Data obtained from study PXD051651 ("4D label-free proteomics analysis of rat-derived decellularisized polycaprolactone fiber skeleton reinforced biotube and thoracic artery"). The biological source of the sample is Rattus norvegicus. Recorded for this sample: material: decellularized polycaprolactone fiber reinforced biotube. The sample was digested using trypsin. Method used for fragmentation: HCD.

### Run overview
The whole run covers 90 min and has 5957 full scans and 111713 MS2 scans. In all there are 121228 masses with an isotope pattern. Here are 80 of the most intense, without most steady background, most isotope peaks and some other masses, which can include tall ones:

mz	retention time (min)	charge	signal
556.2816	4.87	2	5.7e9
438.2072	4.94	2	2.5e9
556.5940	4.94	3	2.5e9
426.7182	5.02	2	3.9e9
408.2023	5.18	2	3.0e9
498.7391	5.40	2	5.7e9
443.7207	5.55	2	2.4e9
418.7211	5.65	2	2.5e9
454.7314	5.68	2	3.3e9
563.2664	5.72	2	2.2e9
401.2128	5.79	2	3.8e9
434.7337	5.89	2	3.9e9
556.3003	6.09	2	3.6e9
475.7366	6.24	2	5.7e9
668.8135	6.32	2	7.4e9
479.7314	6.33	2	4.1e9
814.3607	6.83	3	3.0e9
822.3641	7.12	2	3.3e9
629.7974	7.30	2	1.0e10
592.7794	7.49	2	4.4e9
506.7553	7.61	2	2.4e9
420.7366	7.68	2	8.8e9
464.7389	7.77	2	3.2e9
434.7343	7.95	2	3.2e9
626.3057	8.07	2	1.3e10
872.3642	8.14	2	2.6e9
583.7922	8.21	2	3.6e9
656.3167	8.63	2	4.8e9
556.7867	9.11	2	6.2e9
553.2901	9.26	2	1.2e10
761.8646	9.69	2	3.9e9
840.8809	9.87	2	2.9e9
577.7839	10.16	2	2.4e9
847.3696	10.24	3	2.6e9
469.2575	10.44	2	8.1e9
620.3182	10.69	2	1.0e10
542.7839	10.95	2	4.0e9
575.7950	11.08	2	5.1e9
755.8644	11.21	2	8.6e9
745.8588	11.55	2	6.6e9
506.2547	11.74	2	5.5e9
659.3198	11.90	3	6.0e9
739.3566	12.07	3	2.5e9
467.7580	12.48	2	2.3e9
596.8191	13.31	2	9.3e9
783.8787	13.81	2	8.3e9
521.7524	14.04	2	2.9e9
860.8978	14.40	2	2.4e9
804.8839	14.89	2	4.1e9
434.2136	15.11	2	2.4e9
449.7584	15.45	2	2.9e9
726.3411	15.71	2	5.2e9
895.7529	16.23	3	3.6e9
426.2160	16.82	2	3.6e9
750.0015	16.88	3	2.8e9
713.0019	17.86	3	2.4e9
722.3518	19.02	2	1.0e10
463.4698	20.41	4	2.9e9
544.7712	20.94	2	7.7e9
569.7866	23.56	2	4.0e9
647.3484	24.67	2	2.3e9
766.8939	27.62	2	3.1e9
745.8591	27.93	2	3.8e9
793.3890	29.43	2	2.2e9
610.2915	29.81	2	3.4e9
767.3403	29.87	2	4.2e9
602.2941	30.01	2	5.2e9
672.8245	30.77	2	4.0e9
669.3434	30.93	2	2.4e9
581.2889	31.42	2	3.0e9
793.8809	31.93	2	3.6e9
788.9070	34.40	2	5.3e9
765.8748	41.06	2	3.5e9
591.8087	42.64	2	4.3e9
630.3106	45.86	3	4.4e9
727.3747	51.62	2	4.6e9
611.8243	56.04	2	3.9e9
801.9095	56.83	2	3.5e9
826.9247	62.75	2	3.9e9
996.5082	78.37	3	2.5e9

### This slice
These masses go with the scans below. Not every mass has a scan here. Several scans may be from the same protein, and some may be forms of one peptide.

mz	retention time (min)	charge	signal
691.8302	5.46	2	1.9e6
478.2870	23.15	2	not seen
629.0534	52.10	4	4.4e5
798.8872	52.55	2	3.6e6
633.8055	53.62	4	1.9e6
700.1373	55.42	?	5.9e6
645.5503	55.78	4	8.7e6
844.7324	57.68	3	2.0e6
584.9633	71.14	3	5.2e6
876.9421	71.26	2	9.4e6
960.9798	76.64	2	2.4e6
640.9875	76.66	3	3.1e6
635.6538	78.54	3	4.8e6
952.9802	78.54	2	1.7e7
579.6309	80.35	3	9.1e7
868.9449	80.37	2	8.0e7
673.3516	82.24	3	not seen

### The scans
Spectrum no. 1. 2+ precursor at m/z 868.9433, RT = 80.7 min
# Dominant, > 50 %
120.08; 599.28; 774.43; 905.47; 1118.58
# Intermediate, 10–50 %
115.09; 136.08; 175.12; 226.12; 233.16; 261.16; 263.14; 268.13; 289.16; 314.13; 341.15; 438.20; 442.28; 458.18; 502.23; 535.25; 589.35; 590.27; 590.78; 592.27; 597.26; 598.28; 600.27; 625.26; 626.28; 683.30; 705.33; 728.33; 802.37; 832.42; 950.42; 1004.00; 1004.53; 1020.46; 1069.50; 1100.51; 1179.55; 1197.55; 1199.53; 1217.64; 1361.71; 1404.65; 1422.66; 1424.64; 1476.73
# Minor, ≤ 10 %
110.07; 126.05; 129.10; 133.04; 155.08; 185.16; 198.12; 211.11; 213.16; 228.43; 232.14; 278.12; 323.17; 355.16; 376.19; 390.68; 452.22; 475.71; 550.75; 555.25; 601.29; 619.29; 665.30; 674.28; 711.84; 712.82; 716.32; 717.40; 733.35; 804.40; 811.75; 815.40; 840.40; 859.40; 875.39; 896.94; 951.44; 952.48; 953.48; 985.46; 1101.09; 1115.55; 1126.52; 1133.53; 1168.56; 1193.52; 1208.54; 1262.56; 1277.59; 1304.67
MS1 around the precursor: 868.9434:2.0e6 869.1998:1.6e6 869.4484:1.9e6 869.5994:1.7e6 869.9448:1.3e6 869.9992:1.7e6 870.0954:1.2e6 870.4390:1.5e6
Best candidate: LFDGSVNVMGQFPAVR [99%]
From: Collagen alpha-3(VI) chain (Col6a3, A0A8I6AHL9)
What each peak is: 120.08 [immonium F] | 175.12 [y1] | 233.16 [a2] | 261.16 [b2] | 376.19 [b3] | 442.28 [y4] | 502.23 [b5-H2O] | 589.35 [y5] | 601.29 [b6-H2O] | 716.32 [b7-NH3] | 717.40 [y6] | 733.35 [b7] | 774.43 [y7] | 815.40 [b8-NH3] | 832.42 [b8] | 905.47 [y8] | 1004.53 [y9] | 1118.58 [y10] | 1217.64 [y11] | 1277.59 [b12-H2O] | 1304.67 [y12] | 1361.71 [y13] | 1476.73 [y14]

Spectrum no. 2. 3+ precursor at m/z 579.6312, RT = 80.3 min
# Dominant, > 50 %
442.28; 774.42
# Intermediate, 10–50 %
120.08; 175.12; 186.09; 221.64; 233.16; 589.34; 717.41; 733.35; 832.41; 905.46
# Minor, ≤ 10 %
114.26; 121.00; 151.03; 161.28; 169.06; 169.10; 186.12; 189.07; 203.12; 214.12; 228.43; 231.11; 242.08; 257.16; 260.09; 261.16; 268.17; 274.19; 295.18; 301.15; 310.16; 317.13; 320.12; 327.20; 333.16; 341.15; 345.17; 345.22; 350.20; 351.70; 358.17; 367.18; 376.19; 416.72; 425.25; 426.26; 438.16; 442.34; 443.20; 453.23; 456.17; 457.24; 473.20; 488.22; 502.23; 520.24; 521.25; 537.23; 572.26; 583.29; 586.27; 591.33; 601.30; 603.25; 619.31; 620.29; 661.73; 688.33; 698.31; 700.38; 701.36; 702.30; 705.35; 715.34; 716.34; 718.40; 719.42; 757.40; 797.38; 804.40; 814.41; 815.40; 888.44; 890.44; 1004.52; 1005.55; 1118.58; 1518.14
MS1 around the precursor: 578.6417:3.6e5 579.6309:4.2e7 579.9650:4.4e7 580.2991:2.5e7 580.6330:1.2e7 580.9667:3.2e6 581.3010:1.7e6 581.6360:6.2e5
Same neutral mass as scan 1, in a different charge state and at about the same time. Recurring here: that scan's y1, y4, y5, y6, y7, y8, y9 and y10.
Best candidate: LFDGSVNVMGQFPAVR [99%]
From: Collagen alpha-3(VI) chain (Col6a3, A0A8I6AHL9)
What each peak is: 120.08 [immonium F] | 169.10 [int PA] | 175.12 [y1] | 186.09 [int GQ] | 186.12 [int VN-CO] | 189.07 [int MG] | 203.12 [int VM-CO] | 214.12 [int VN] | 221.64 [y4++] | 231.11 [int VM] | 233.16 [a2] | 242.08 [int DGS-H2O] | 257.16 [y2-NH3] | 260.09 [int DGS] | 261.16 [b2] | 268.17 [int PAV] | 274.19 [y2] | 295.18 [y5++] | 301.15 [int SVN] | 317.13 [int MGQ] | 320.12 [int FDG] | 333.16 [int GQF] | 345.22 [y3] | 358.17 [b3-H2O] | 376.19 [b3] | 425.25 [y4-NH3] | 442.28 [y4] | 453.23 [y8++] | 502.23 [b5-H2O] | 520.24 [b5] | 589.34 [y5] | 601.30 [b6-H2O] | 619.31 [b6] | 700.38 [y6-NH3] | 705.35 [a7] | 715.34 [b7-H2O] | 716.34 [b7-NH3] | 717.41 [y6] | 733.35 [b7] | 757.40 [y7-NH3] | 774.42 [y7] | 814.41 [b8-H2O] | 815.40 [b8-NH3] | 832.41 [b8] | 888.44 [y8-NH3] | 905.46 [y8] | 1004.52 [y9] | 1118.58 [y10]

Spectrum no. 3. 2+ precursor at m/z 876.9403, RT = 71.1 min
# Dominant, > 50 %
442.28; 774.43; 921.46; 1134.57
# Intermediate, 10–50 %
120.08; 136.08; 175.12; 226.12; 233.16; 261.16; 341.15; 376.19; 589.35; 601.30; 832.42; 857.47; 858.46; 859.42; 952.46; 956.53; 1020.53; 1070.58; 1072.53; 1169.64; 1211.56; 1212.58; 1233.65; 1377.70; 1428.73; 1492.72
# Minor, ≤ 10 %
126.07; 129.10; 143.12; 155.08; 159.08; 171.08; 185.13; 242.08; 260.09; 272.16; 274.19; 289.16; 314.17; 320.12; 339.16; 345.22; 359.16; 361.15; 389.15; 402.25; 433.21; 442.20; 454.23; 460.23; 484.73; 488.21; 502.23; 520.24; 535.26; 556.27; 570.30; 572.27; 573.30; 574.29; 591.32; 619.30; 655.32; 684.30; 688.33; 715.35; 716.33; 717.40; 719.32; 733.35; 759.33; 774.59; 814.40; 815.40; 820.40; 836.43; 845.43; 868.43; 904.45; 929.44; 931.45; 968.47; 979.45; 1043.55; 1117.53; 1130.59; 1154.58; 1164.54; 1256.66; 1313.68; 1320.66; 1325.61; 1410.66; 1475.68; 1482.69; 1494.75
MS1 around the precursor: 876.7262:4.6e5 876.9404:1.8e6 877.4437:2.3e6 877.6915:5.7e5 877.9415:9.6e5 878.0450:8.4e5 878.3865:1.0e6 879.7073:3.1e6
Relative to scan 1, the neutral mass is about 15.99 Da heavier. The peaks in common include that scan's b3, b7, b8, y1, y4, y5, y6 and y7. Moved by the same mass: scan 1's y8 to 921.46, y9 to 1020.53, y10 to 1134.57, y11 to 1233.65, y12 to 1320.66.
Best candidate: LFDGSVNVM(+15.99)GQFPAVR [99%]
From: Collagen alpha-3(VI) chain (Col6a3, A0A8I6AHL9)
What each peak is: 120.08 [immonium F] | 175.12 [y1] | 233.16 [a2] | 242.08 [int DGS-H2O] | 260.09 [int DGS] | 261.16 [b2] | 274.19 [y2] | 320.12 [int FDG] | 345.22 [y3] | 359.16 [int DGSV] | 361.15 [int NVM(+15.99)] | 376.19 [b3] | 433.21 [b4] | 442.28 [y4] | 502.23 [b5-H2O] | 520.24 [b5] | 589.35 [y5] | 591.32 [a6] | 601.30 [b6-H2O] | 619.30 [b6] | 715.35 [b7-H2O] | 716.33 [b7-NH3] | 717.40 [y6] | 733.35 [b7] | 774.43 [y7] | 814.40 [b8-H2O] | 815.40 [b8-NH3] | 820.40 [y15++] | 832.42 [b8] | 857.47 [y8-CH4SO] | 868.43 [p-NH3++] | 921.46 [y8] | 956.53 [y9-CH4SO] | 979.45 [b9] | 1020.53 [y9] | 1070.58 [y10-CH4SO] | 1134.57 [y10] | 1164.54 [b11] | 1169.64 [y11-CH4SO] | 1233.65 [y11] | 1320.66 [y12] | 1377.70 [y13] | 1428.73 [y14-CH4SO] | 1475.68 [y14-NH3] | 1492.72 [y14]

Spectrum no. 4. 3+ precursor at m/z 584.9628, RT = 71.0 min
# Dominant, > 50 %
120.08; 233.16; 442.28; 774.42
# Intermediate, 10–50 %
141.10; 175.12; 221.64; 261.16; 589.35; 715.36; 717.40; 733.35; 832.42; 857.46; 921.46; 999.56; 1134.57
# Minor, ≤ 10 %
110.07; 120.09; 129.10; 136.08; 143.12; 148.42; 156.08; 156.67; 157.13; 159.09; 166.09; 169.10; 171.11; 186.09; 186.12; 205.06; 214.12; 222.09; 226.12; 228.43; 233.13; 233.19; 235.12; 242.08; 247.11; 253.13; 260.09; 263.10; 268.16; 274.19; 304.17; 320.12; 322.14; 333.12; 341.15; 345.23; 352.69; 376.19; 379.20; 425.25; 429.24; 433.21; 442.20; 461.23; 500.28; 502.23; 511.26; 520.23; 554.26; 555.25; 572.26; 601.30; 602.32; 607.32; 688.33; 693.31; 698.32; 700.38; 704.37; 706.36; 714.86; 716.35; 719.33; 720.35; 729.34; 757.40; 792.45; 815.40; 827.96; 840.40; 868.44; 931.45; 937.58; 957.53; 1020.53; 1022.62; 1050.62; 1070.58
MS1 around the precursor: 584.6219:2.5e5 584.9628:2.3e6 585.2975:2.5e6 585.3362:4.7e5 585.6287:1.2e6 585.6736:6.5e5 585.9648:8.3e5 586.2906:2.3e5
Same neutral mass as scan 3, in a different charge state and at about the same time. Recurring here: scan 3's y3, y4, y5, y6, y7, y8, y9 and y10.
Best candidate: LFDGSVNVM(+15.99)GQFPAVR [99%]
From: Collagen alpha-3(VI) chain (Col6a3, A0A8I6AHL9)
What each peak is: 120.08 [immonium F] | 141.10 [int PA-CO] | 143.12 [int AV-CO] | 169.10 [int PA] | 171.11 [int AV] | 175.12 [y1] | 186.09 [int GQ] | 186.12 [int VN-CO] | 205.06 [int M(+15.99)G] | 214.12 [int VN] | 221.64 [y4++] | 233.16 [a2] | 242.08 [int DGS-H2O] | 247.11 [int VM(+15.99)] | 260.09 [int DGS] | 261.16 [b2] | 263.10 [int FD] | 268.16 [int PAV] | 274.19 [y2] | 320.12 [int FDG] | 333.12 [int M(+15.99)GQ] | 345.23 [y3] | 376.19 [b3] | 379.20 [y7-NH3++] | 425.25 [y4-NH3] | 429.24 [y8-CH4SO++] | 433.21 [b4] | 442.28 [y4] | 461.23 [y8++] | 502.23 [b5-H2O] | 589.35 [y5] | 601.30 [b6-H2O] | 700.38 [y6-NH3] | 717.40 [y6] | 733.35 [b7] | 757.40 [y7-NH3] | 774.42 [y7] | 815.40 [b8-NH3] | 832.42 [b8] | 857.46 [y8-CH4SO] | 921.46 [y8] | 1020.53 [y9] | 1134.57 [y10]

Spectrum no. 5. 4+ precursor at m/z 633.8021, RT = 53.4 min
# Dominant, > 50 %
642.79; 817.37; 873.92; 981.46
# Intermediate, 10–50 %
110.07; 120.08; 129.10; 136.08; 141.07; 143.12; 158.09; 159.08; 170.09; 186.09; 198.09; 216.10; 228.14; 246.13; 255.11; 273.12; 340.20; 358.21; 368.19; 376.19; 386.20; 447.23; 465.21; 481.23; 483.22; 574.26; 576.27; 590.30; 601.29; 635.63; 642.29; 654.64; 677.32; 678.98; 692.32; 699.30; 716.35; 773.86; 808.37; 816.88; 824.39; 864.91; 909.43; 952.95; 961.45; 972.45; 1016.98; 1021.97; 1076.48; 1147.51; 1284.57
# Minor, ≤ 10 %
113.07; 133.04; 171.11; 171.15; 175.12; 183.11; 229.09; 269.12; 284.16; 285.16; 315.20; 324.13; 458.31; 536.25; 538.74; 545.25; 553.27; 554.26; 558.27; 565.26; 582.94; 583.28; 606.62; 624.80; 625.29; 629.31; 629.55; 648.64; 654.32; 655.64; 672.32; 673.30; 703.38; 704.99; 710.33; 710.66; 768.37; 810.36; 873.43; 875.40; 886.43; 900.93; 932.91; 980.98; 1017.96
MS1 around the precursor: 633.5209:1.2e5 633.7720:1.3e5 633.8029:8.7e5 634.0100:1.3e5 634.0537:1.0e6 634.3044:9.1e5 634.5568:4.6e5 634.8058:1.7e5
Best candidate: GGTGLNAGSALSYVHAN(+0.98)HFTEAGGSR [99%]
From: Collagen alpha-3(VI) chain (Col6a3, A0A8I6AHL9)
What each peak is: 110.07 [immonium H] | 120.08 [immonium F] | 136.08 [immonium Y] | 141.07 [int GT-H2O] | 143.12 [int GL-CO] | 158.09 [y1-NH3] | 159.08 [int GT] | 171.11 [int GL] | 175.12 [y1] | 186.09 [int NA] | 198.09 [b3-H2O] | 216.10 [b3] | 228.14 [int LN] | 255.11 [b4-H2O] | 273.12 [b4] | 285.16 [int GLN] | 324.13 [int HAN(+0.98)] | 358.21 [a5] | 368.19 [b5-H2O] | 376.19 [y4] | 386.20 [b5] | 447.23 [y5] | 481.23 [y9++] | 483.22 [b6-NH3] | 538.74 [y10++] | 545.25 [y15+++] | 553.27 [b7-H2O] | 554.26 [b7-NH3] | 565.26 [y11-H2O++] | 574.26 [y11++] | 576.27 [y6] | 582.94 [y16+++] | 583.28 [y16+++ iso1] | 606.62 [y17+++] | 629.31 [p-H2O++++] | 629.55 [p-NH3++++] | 635.63 [y18+++] | 642.79 [y12++] | 654.64 [y19+++] | 677.32 [y7] | 692.32 [y13++] | 768.37 [b10-H2O] | 773.86 [y14++] | 808.37 [y15-H2O++] | 817.37 [y15++] | 824.39 [y8] | 864.91 [y16-H2O++] | 873.92 [y16++] | 909.43 [y17++] | 952.95 [y18++] | 961.45 [y9] | 972.45 [y19-H2O++] | 981.46 [y19++] | 1016.98 [y20++] | 1076.48 [y10] | 1147.51 [y11] | 1284.57 [y12]

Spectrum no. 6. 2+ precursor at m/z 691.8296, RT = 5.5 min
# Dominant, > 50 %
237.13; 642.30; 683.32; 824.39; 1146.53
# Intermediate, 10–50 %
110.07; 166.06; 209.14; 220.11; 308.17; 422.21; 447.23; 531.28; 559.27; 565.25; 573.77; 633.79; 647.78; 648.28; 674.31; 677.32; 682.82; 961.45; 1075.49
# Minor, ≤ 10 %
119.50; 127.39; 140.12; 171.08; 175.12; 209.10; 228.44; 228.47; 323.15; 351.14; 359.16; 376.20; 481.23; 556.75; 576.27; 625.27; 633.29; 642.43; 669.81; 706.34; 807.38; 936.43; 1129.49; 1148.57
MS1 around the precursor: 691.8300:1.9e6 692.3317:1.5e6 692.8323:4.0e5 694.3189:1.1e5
Against scan 5, this peptide measures about 1149.53 Da lighter. The peaks in common include that scan's y1, y4, y5, y6, y7, y8, y9 and y9++.
Best candidate: VHANHFTEAGGSR [99%]
From: Collagen alpha-3(VI) chain (Col6a3, A0A8I6AHL9)
What each peak is: 110.07 [immonium H] | 175.12 [y1] | 209.10 [int HA] | 209.14 [a2] | 237.13 [b2] | 308.17 [b3] | 323.15 [int HAN] | 359.16 [y4-NH3] | 376.20 [y4] | 422.21 [b4] | 447.23 [y5] | 481.23 [y9++] | 531.28 [a5] | 559.27 [b5] | 565.25 [y11-NH3++] | 573.77 [y11++] | 576.27 [y6] | 633.29 [y12-H2O++] | 633.79 [y12-NH3++] | 642.30 [y12++] | 677.32 [y7] | 682.82 [p-H2O++] | 683.32 [p-NH3++] | 706.34 [b6] | 807.38 [b7] | 824.39 [y8] | 936.43 [b8] | 961.45 [y9] | 1075.49 [y10] | 1129.49 [y11-NH3] | 1146.53 [y11]

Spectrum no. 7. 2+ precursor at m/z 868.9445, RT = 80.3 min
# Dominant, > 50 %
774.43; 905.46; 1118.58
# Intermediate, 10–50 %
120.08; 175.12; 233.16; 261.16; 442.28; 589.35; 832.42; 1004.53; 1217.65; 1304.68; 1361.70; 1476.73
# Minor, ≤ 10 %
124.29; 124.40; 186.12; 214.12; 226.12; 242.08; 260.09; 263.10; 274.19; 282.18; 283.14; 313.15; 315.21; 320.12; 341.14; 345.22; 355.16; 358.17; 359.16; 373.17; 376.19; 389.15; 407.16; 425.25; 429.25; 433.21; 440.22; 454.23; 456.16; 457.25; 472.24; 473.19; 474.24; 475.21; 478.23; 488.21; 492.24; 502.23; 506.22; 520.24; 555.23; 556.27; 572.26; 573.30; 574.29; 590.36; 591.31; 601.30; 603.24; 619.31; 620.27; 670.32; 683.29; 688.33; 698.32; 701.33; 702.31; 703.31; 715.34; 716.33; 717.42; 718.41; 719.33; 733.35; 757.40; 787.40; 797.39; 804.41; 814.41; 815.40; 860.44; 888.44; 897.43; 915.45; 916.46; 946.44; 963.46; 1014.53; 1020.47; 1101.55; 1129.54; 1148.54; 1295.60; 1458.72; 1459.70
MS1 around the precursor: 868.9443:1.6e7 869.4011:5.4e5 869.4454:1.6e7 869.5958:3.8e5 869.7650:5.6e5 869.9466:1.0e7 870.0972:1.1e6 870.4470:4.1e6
The same precursor as scan 1 and at about the same time. Shared peaks include scan 1's y7, y8, y9, y10, y11, y12, y13 and y14.
Best candidate: LFDGSVNVMGQFPAVR [99%]
From: Collagen alpha-3(VI) chain (Col6a3, A0A8I6AHL9)
What each peak is: 120.08 [immonium F] | 175.12 [y1] | 186.12 [int VN-CO] | 214.12 [int VN] | 233.16 [a2] | 242.08 [int DGS-H2O] | 260.09 [int DGS] | 261.16 [b2] | 263.10 [int FD] | 274.19 [y2] | 320.12 [int FDG] | 345.22 [y3] | 358.17 [b3-H2O] | 359.16 [int DGSV] | 376.19 [b3] | 407.16 [int FDGS] | 425.25 [y4-NH3] | 433.21 [b4] | 442.28 [y4] | 492.24 [a5] | 502.23 [b5-H2O] | 520.24 [b5] | 589.35 [y5] | 591.31 [a6] | 601.30 [b6-H2O] | 619.31 [b6] | 715.34 [b7-H2O] | 716.33 [b7-NH3] | 733.35 [b7] | 757.40 [y7-NH3] | 774.43 [y7] | 814.41 [b8-H2O] | 815.40 [b8-NH3] | 832.42 [b8] | 860.44 [p-NH3++] | 888.44 [y8-NH3] | 905.46 [y8] | 946.44 [b9-NH3] | 963.46 [b9] | 1004.53 [y9] | 1020.47 [b10] | 1101.55 [y10-NH3] | 1118.58 [y10] | 1148.54 [b11] | 1217.65 [y11] | 1295.60 [b12] | 1304.68 [y12] | 1361.70 [y13] | 1458.72 [y14-H2O] | 1459.70 [y14-NH3] | 1476.73 [y14]

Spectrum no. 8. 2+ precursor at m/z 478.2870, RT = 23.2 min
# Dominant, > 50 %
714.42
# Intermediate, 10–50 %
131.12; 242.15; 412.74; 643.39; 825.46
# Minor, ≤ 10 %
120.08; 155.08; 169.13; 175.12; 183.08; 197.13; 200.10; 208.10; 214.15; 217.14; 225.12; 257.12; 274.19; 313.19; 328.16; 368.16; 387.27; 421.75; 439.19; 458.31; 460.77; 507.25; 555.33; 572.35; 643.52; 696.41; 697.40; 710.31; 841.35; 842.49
Best candidate: LQAANALVR [99%]
From: Collagen alpha-3(VI) chain (Col6a3, A0A8I6AHL9)
What each peak is: 175.12 [y1] | 200.10 [int QA] | 214.15 [a2] | 225.12 [b2-NH3] | 242.15 [b2] | 257.12 [int AAN] | 274.19 [y2] | 313.19 [b3] | 328.16 [int AANA] | 387.27 [y3] | 421.75 [y8++] | 458.31 [y4] | 555.33 [y5-NH3] | 572.35 [y5] | 643.39 [y6] | 697.40 [y7-NH3] | 714.42 [y7] | 825.46 [y8-NH3] | 842.49 [y8]

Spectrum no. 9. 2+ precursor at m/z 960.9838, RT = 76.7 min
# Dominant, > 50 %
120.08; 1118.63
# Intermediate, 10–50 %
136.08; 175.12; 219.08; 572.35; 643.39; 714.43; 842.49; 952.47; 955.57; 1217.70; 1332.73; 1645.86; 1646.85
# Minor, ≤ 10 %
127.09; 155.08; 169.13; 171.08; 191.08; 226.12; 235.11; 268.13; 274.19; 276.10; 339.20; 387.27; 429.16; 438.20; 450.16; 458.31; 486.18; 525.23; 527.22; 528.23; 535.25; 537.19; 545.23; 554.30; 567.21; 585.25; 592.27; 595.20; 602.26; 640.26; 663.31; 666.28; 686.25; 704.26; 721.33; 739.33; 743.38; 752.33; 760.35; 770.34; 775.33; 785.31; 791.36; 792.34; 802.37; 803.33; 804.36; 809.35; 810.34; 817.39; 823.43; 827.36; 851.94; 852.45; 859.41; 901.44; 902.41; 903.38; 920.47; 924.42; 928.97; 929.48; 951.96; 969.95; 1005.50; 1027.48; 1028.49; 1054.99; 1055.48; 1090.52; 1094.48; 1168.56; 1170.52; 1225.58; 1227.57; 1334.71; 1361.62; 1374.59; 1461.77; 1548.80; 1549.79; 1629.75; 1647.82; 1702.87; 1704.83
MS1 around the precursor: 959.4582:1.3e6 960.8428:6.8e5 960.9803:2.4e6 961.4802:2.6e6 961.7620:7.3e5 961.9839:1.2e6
Against scan 8, this peptide measures about 965.39 Da heavier. The peaks in common include that scan's y1, y2, y3, y4, y5, y6, y7 and y8.
Best candidate: M(+15.99)AGPSEDVYLQAANALVR [90%]
From: Collagen alpha-3(VI) chain (Col6a3, A0A8I6AHL9)
What each peak is: 136.08 [immonium Y] | 155.08 [b2-CH4SO] | 175.12 [y1] | 191.08 [a2] | 219.08 [b2] | 226.12 [int AGP] | 274.19 [y2] | 276.10 [b3] | 387.27 [y3] | 429.16 [int PSED] | 458.31 [y4] | 525.23 [b6-CH4SO] | 528.23 [int PSEDV] | 572.35 [y5] | 643.39 [y6] | 686.25 [b7-H2O] | 704.26 [b7] | 714.43 [y7] | 739.33 [b8-CH4SO] | 775.33 [a8] | 785.31 [b8-H2O] | 803.33 [b8] | 823.43 [y15++] | 842.49 [y8] | 851.94 [y16++] | 852.45 [y16++ iso1] | 928.97 [p-CH4SO++] | 929.48 [p-CH4SO++ iso1] | 952.47 [p-NH3++] | 955.57 [y9] | 1118.63 [y10] | 1217.70 [y11] | 1332.73 [y12] | 1461.77 [y13] | 1548.80 [y14] | 1549.79 [y14 iso1] | 1629.75 [b16-H2O] | 1645.86 [y15] | 1702.87 [y16]

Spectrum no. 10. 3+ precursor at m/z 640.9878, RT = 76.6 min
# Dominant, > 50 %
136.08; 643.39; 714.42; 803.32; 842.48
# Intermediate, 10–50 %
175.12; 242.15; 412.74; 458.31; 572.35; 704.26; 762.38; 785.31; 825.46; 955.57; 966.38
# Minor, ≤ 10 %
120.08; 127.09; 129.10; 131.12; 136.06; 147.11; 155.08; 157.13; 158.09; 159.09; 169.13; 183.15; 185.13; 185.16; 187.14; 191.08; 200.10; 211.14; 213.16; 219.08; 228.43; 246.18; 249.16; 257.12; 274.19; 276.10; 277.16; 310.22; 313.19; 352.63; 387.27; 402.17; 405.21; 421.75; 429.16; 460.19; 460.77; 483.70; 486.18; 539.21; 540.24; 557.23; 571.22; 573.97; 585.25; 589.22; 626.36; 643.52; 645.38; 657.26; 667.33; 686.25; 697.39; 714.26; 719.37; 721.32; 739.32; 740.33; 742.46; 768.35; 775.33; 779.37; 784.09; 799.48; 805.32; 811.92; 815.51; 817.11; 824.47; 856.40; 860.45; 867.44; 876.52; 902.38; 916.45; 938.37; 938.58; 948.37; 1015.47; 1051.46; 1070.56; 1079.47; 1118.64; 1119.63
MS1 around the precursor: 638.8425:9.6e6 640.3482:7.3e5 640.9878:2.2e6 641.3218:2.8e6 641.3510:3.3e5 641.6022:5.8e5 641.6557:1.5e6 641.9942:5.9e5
Same neutral mass as scan 9, in a different charge state and at about the same time. Shared peaks include scan 9's y3, y4, y5, y6, y7, y8, y9 and y10.
Best candidate: M(+15.99)AGPSEDVYLQAANALVR [99%]
From: Collagen alpha-3(VI) chain (Col6a3, A0A8I6AHL9)
What each peak is: 136.08 [immonium Y] | 155.08 [b2-CH4SO] | 157.13 [int AL-CO] | 158.09 [y1-NH3] | 175.12 [y1] | 185.13 [int AL] | 185.16 [int LV-CO] | 191.08 [a2] | 200.10 [int QA] | 213.16 [int LV] | 219.08 [b2] | 242.15 [int LQ] | 249.16 [int YL-CO] | 257.12 [int AAN] | 274.19 [y2] | 276.10 [b3] | 277.16 [int YL] | 313.19 [int LQA] | 387.27 [y3] | 405.21 [int YLQ] | 421.75 [y8++] | 429.16 [int PSED] | 458.31 [y4] | 460.19 [b5] | 571.22 [b6-H2O] | 572.35 [y5] | 589.22 [b6] | 626.36 [y6-NH3] | 643.39 [y6] | 686.25 [b7-H2O] | 697.39 [y7-NH3] | 704.26 [b7] | 714.42 [y7] | 739.32 [b8-CH4SO] | 785.31 [b8-H2O] | 803.32 [b8] | 825.46 [y8-NH3] | 842.48 [y8] | 902.38 [b9-CH4SO] | 948.37 [b9-H2O] | 955.57 [y9] | 966.38 [b9] | 1015.47 [b10-CH4SO] | 1079.47 [b10] | 1118.64 [y10]

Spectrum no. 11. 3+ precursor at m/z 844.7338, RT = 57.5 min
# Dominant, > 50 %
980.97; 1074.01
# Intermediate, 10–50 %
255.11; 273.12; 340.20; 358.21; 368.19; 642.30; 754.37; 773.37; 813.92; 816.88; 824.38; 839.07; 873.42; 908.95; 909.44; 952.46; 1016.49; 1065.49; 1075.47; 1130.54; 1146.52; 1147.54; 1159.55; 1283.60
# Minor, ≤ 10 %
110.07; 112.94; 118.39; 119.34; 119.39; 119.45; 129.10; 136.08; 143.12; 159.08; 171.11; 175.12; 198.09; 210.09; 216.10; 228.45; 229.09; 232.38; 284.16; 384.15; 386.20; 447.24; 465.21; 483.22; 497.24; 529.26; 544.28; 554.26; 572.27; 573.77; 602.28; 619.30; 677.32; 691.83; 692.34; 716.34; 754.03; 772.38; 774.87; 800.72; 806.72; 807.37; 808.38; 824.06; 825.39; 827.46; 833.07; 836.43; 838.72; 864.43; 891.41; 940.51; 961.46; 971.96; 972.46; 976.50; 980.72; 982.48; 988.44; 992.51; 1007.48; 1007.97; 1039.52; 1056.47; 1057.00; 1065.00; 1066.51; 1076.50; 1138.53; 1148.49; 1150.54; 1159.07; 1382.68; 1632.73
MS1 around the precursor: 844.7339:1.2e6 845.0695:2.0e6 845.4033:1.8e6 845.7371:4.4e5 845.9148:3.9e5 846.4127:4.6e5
Same neutral mass as scan 5, in a different charge state, but 4 min later. A modification may sit on another residue here, which would move the fragments between the two sites. The peaks in common include scan 5's b3, b4, b5, y1, y7, y8 and y9.
Best candidate: GGTGLN(+0.98)AGSALSYVHANHFTEAGGSR [99%]
From: Collagen alpha-3(VI) chain (Col6a3, A0A8I6AHL9)
What each peak is: 110.07 [immonium H] | 136.08 [immonium Y] | 143.12 [int GL-CO] | 159.08 [int GT] | 171.11 [int GL] | 175.12 [y1] | 198.09 [b3-H2O] | 216.10 [b3] | 255.11 [b4-H2O] | 273.12 [b4] | 358.21 [a5] | 368.19 [b5-H2O] | 386.20 [b5] | 483.22 [b6-H2O] | 554.26 [b7-H2O] | 572.27 [b7] | 573.77 [y11++] | 642.30 [y12++] | 677.32 [y7] | 691.83 [y13++] | 773.37 [y14++] | 806.72 [y24+++] | 807.37 [y8-NH3] | 808.38 [y15-NH3++] | 816.88 [y15++] | 824.38 [y8] | 838.72 [p-H2O+++] | 839.07 [p-NH3+++] | 864.43 [y16-H2O++] | 873.42 [y16++] | 908.95 [y17++] | 952.46 [y18++] | 961.46 [y9] | 971.96 [y19-H2O++] | 972.46 [y19-NH3++] | 980.97 [y19++] | 1007.48 [y20-H2O++] | 1007.97 [y20-NH3++] | 1016.49 [y20++] | 1065.00 [y21-H2O++] | 1065.49 [y21-NH3++] | 1074.01 [y21++] | 1075.47 [y10] | 1130.54 [y22++] | 1146.52 [y11] | 1150.54 [b13] | 1159.07 [y23++] | 1283.60 [y12] | 1382.68 [y13] | 1632.73 [y15]

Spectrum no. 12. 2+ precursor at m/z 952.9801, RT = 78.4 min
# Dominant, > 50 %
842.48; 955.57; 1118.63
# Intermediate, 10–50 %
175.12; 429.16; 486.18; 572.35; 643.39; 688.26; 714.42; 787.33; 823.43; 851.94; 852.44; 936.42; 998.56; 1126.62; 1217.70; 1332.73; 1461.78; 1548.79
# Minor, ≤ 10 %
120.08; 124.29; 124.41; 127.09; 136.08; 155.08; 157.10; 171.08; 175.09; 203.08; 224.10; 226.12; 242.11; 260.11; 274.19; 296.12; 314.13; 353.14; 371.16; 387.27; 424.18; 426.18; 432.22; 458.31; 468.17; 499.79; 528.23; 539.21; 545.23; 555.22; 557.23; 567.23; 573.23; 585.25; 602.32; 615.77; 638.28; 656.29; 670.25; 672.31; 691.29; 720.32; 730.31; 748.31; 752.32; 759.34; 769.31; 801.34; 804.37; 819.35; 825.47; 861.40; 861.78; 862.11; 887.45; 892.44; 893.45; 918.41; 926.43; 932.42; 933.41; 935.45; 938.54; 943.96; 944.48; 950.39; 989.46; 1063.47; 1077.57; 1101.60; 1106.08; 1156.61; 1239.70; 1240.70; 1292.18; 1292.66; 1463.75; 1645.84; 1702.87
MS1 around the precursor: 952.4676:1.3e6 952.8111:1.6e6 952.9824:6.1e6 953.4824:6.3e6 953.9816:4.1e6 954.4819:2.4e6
Relative to scan 10, the neutral mass is about 16.00 Da lighter. Recurring here: that scan's y3, y4, y5, y6, y7, y8, y9 and y10. Shifted by that mass: that scan's b2 to 203.08, b3 to 260.11, b6 to 573.23, b7 to 688.26, b8 to 787.33.
Best candidate: MAGPSEDVYLQAANALVR [99%]
From: Collagen alpha-3(VI) chain (Col6a3, A0A8I6AHL9)
What each peak is: 127.09 [int GP-CO] | 136.08 [immonium Y] | 155.08 [int GP] | 175.09 [a2] | 175.12 [y1] | 203.08 [b2] | 224.10 [int GPS-H2O] | 226.12 [int AGP] | 242.11 [int GPS] | 260.11 [b3] | 274.19 [y2] | 296.12 [int PSE-H2O] | 314.13 [int PSE] | 371.16 [int GPSE] | 387.27 [y3] | 426.18 [b5-H2O] | 429.16 [int PSED] | 458.31 [y4] | 528.23 [int PSEDV] | 555.22 [b6-H2O] | 572.35 [y5] | 573.23 [b6] | 643.39 [y6] | 670.25 [b7-H2O] | 688.26 [b7] | 691.29 [int PSEDVY] | 714.42 [y7] | 759.34 [a8] | 769.31 [b8-H2O] | 787.33 [b8] | 823.43 [y15++] | 842.48 [y8] | 851.94 [y16++] | 852.44 [y16++ iso1] | 887.45 [y17++] | 938.54 [y9-NH3] | 950.39 [b9] | 955.57 [y9] | 1063.47 [b10] | 1101.60 [y10-NH3] | 1118.63 [y10] | 1217.70 [y11] | 1332.73 [y12] | 1461.78 [y13] | 1548.79 [y14] | 1645.84 [y15] | 1702.87 [y16]

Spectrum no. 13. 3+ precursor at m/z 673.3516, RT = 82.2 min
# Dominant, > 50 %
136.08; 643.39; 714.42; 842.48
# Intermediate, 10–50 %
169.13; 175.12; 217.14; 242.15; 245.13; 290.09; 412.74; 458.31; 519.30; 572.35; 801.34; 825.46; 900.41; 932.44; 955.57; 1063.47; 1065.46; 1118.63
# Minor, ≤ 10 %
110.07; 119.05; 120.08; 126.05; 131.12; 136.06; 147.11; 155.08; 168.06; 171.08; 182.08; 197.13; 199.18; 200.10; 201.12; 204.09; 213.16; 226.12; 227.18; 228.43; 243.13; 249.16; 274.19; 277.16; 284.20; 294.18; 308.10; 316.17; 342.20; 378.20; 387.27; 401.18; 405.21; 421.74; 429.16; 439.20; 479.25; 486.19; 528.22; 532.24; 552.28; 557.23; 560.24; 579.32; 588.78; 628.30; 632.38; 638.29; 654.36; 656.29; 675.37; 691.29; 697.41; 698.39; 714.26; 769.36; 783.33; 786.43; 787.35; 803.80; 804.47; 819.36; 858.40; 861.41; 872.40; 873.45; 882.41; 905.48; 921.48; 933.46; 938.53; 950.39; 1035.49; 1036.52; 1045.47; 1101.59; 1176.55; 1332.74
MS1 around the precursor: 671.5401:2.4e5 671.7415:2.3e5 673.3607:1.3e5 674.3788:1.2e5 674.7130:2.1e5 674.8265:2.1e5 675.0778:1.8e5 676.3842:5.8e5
Relative to scan 12, the neutral mass is about 113.09 Da heavier. The peaks in common include that scan's y4, y5, y6, y7, y8, y9, y10 and y12. Moved by the same mass: scan 12's b2 to 316.17 (b3 here), b7 to 801.34 (b8 here), b8 to 900.41 (b9 here), b9 to 1063.47 (b10 here), b10 to 1176.55 (b11 here).
Best candidate: LMAGPSEDVYLQAANALVR [99%]
From: Collagen alpha-3(VI) chain (Col6a3, A0A8I6AHL9)
What each peak is: 136.08 [immonium Y] | 155.08 [int GP] | 175.12 [y1] | 200.10 [int QA] | 213.16 [int LV] | 217.14 [a2] | 226.12 [int AGP] | 242.15 [int LQ] | 245.13 [b2] | 249.16 [int YL-CO] | 274.19 [y2] | 277.16 [int YL] | 284.20 [int ALV] | 316.17 [b3] | 387.27 [y3] | 405.21 [int YLQ] | 421.74 [y8++] | 429.16 [int PSED] | 458.31 [y4] | 572.35 [y5] | 643.39 [y6] | 691.29 [int PSEDVY] | 697.41 [y7-NH3] | 714.42 [y7] | 783.33 [b8-H2O] | 801.34 [b8] | 825.46 [y8-NH3] | 842.48 [y8] | 882.41 [b9-H2O] | 900.41 [b9] | 938.53 [y9-NH3] | 955.57 [y9] | 1045.47 [b10-H2O] | 1063.47 [b10] | 1118.63 [y10] | 1176.55 [b11] | 1332.74 [y12]

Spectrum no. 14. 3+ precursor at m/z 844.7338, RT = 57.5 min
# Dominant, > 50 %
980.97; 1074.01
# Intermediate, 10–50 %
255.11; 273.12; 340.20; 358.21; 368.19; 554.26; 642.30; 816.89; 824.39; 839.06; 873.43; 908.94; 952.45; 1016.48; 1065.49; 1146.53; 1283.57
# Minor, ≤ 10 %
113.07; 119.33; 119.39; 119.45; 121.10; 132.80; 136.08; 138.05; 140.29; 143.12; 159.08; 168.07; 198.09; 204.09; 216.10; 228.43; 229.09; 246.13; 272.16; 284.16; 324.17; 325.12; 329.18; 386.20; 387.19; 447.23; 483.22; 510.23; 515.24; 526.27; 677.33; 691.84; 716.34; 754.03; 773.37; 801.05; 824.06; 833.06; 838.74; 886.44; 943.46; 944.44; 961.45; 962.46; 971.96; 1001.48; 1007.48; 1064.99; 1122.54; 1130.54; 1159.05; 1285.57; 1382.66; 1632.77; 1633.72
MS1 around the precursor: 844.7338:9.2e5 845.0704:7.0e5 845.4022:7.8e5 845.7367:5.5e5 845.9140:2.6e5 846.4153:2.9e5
The same precursor as scan 11 and at about the same time. Recurring here: scan 11's y16++, y17++, y18++, y19++, y20++, y21++, y22++ and y23++.
Best candidate: GGTGLN(+0.98)AGSALSYVHANHFTEAGGSR [99%]
From: Collagen alpha-3(VI) chain (Col6a3, A0A8I6AHL9)
What each peak is: 136.08 [immonium Y] | 159.08 [int GT] | 198.09 [b3-H2O] | 216.10 [b3] | 255.11 [b4-H2O] | 273.12 [b4] | 329.18 [int GTGL] | 358.21 [a5] | 368.19 [b5-H2O] | 386.20 [b5] | 447.23 [y5] | 483.22 [b6-H2O] | 554.26 [b7-H2O] | 642.30 [y12++] | 677.33 [y7] | 691.84 [y13++] | 716.34 [b9] | 773.37 [y14++] | 816.89 [y15++] | 824.39 [y8] | 838.74 [p-H2O+++] | 839.06 [p-NH3+++] | 873.43 [y16++] | 908.94 [y17++] | 943.46 [y18-H2O++] | 952.45 [y18++] | 961.45 [y9] | 971.96 [y19-H2O++] | 980.97 [y19++] | 1007.48 [y20-H2O++] | 1016.48 [y20++] | 1064.99 [y21-H2O++] | 1065.49 [y21-NH3++] | 1074.01 [y21++] | 1130.54 [y22++] | 1146.53 [y11] | 1159.05 [y23++] | 1283.57 [y12] | 1382.66 [y13] | 1632.77 [y15]

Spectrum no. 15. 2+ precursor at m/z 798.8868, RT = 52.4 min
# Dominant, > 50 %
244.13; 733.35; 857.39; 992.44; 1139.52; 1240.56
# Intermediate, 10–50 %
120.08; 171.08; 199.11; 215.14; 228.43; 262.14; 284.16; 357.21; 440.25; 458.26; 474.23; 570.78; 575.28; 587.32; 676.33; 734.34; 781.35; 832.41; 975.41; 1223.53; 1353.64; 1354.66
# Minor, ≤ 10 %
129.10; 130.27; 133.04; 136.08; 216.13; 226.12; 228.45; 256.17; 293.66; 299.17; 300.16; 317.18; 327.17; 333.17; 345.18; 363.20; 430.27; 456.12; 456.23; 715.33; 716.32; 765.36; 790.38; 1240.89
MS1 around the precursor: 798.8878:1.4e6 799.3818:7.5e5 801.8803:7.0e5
Best candidate: SGVLTFC(+57.02)VGTNQADK [99%]
From: Collagen alpha-3(VI) chain (Col6a3, A0A8I6AHL9)
What each peak is: 120.08 [immonium F] | 129.10 [y1-H2O] | 133.04 [immonium C(cam)] | 215.14 [int LT] | 216.13 [a3] | 226.12 [b3-H2O] | 244.13 [b3] | 262.14 [y2] | 333.17 [y3] | 357.21 [b4] | 440.25 [b5-H2O] | 458.26 [b5] | 575.28 [y5] | 587.32 [b6-H2O] | 715.33 [y7-H2O] | 716.32 [y7-NH3] | 733.35 [y7] | 765.36 [b7] | 790.38 [p-NH3++] | 832.41 [y8] | 975.41 [y9-NH3] | 992.44 [y9] | 1139.52 [y10] | 1223.53 [y11-NH3] | 1240.56 [y11] | 1353.64 [y12]

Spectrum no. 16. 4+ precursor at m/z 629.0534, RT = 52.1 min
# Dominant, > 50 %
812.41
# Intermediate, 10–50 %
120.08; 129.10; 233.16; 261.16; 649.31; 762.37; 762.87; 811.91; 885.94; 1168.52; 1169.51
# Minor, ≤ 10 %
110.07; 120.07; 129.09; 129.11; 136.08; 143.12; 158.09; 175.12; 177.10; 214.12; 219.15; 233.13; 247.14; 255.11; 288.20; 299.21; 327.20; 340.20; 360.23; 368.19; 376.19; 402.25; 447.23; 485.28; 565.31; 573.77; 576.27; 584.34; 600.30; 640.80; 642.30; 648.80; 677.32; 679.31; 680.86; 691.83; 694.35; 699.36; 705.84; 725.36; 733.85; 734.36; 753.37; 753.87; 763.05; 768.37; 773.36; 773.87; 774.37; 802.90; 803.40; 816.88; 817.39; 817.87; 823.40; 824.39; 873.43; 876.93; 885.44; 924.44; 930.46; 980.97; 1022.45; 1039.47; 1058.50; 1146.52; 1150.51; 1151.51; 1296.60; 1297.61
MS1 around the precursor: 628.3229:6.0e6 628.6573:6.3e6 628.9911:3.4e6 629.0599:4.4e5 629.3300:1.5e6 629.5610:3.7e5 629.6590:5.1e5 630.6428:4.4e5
Best candidate: GGT(-18.01)GLNAGSALSYVHANHFTEAGGSR [35%]; else something unlisted [65%]
From: Collagen alpha-3(VI) chain (Col6a3, A0A8I6AHL9), if the peptide is right
What each peak is: 110.07 [immonium H] | 120.08 [immonium F] | 129.11 [immonium R] | 136.08 [immonium Y] | 158.09 [y1-NH3] | 175.12 [y1] | 255.11 [b4] | 340.20 [a5] | 368.19 [b5] | 376.19 [y4] | 447.23 [y5] | 573.77 [y11++] | 576.27 [y6] | 642.30 [y12++] | 677.32 [y7] | 679.31 [b9-H2O] | 691.83 [y13++] | 768.37 [b10] | 773.36 [y14++] | 773.87 [y14++ iso1] | 816.88 [y15++] | 817.39 [y15++ iso1] | 824.39 [y8] | 873.43 [y16++] | 980.97 [y19++] | 1146.52 [y11]

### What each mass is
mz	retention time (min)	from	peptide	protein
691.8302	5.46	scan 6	VHANHFTEAGGSR	Col6a3
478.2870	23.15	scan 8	LQAANALVR	Col6a3
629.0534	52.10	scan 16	GGT(-18.01)GLNAGSALSYVHANHFTEAGGSR (only a guess)	Col6a3, if the peptide is right
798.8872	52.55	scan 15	SGVLTFC(+57.02)VGTNQADK	Col6a3
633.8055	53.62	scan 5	GGTGLNAGSALSYVHAN(+0.98)HFTEAGGSR	Col6a3
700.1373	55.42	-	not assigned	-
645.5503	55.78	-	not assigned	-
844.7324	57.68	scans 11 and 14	GGTGLN(+0.98)AGSALSYVHANHFTEAGGSR	Col6a3
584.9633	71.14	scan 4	LFDGSVNVM(+15.99)GQFPAVR	Col6a3
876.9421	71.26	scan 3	LFDGSVNVM(+15.99)GQFPAVR	Col6a3
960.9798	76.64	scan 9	M(+15.99)AGPSEDVYLQAANALVR	Col6a3
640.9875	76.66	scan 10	M(+15.99)AGPSEDVYLQAANALVR	Col6a3
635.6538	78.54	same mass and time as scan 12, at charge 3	MAGPSEDVYLQAANALVR	Col6a3
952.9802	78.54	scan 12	MAGPSEDVYLQAANALVR	Col6a3
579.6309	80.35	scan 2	LFDGSVNVMGQFPAVR	Col6a3
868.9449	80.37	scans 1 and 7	LFDGSVNVMGQFPAVR	Col6a3
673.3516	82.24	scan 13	LMAGPSEDVYLQAANALVR	Col6a3

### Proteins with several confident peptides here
- Scans 1, 2, 3, 4, 5, 6, 7, 8, 9, 10, 11, 12, 13, 14 and 15: 7 peptides of Collagen alpha-3(VI) chain (Col6a3, A0A8I6AHL9). These scans cover residues 713-738, 750-783 and 841-856 of its 3316 residues. Scan 16 may belong here too.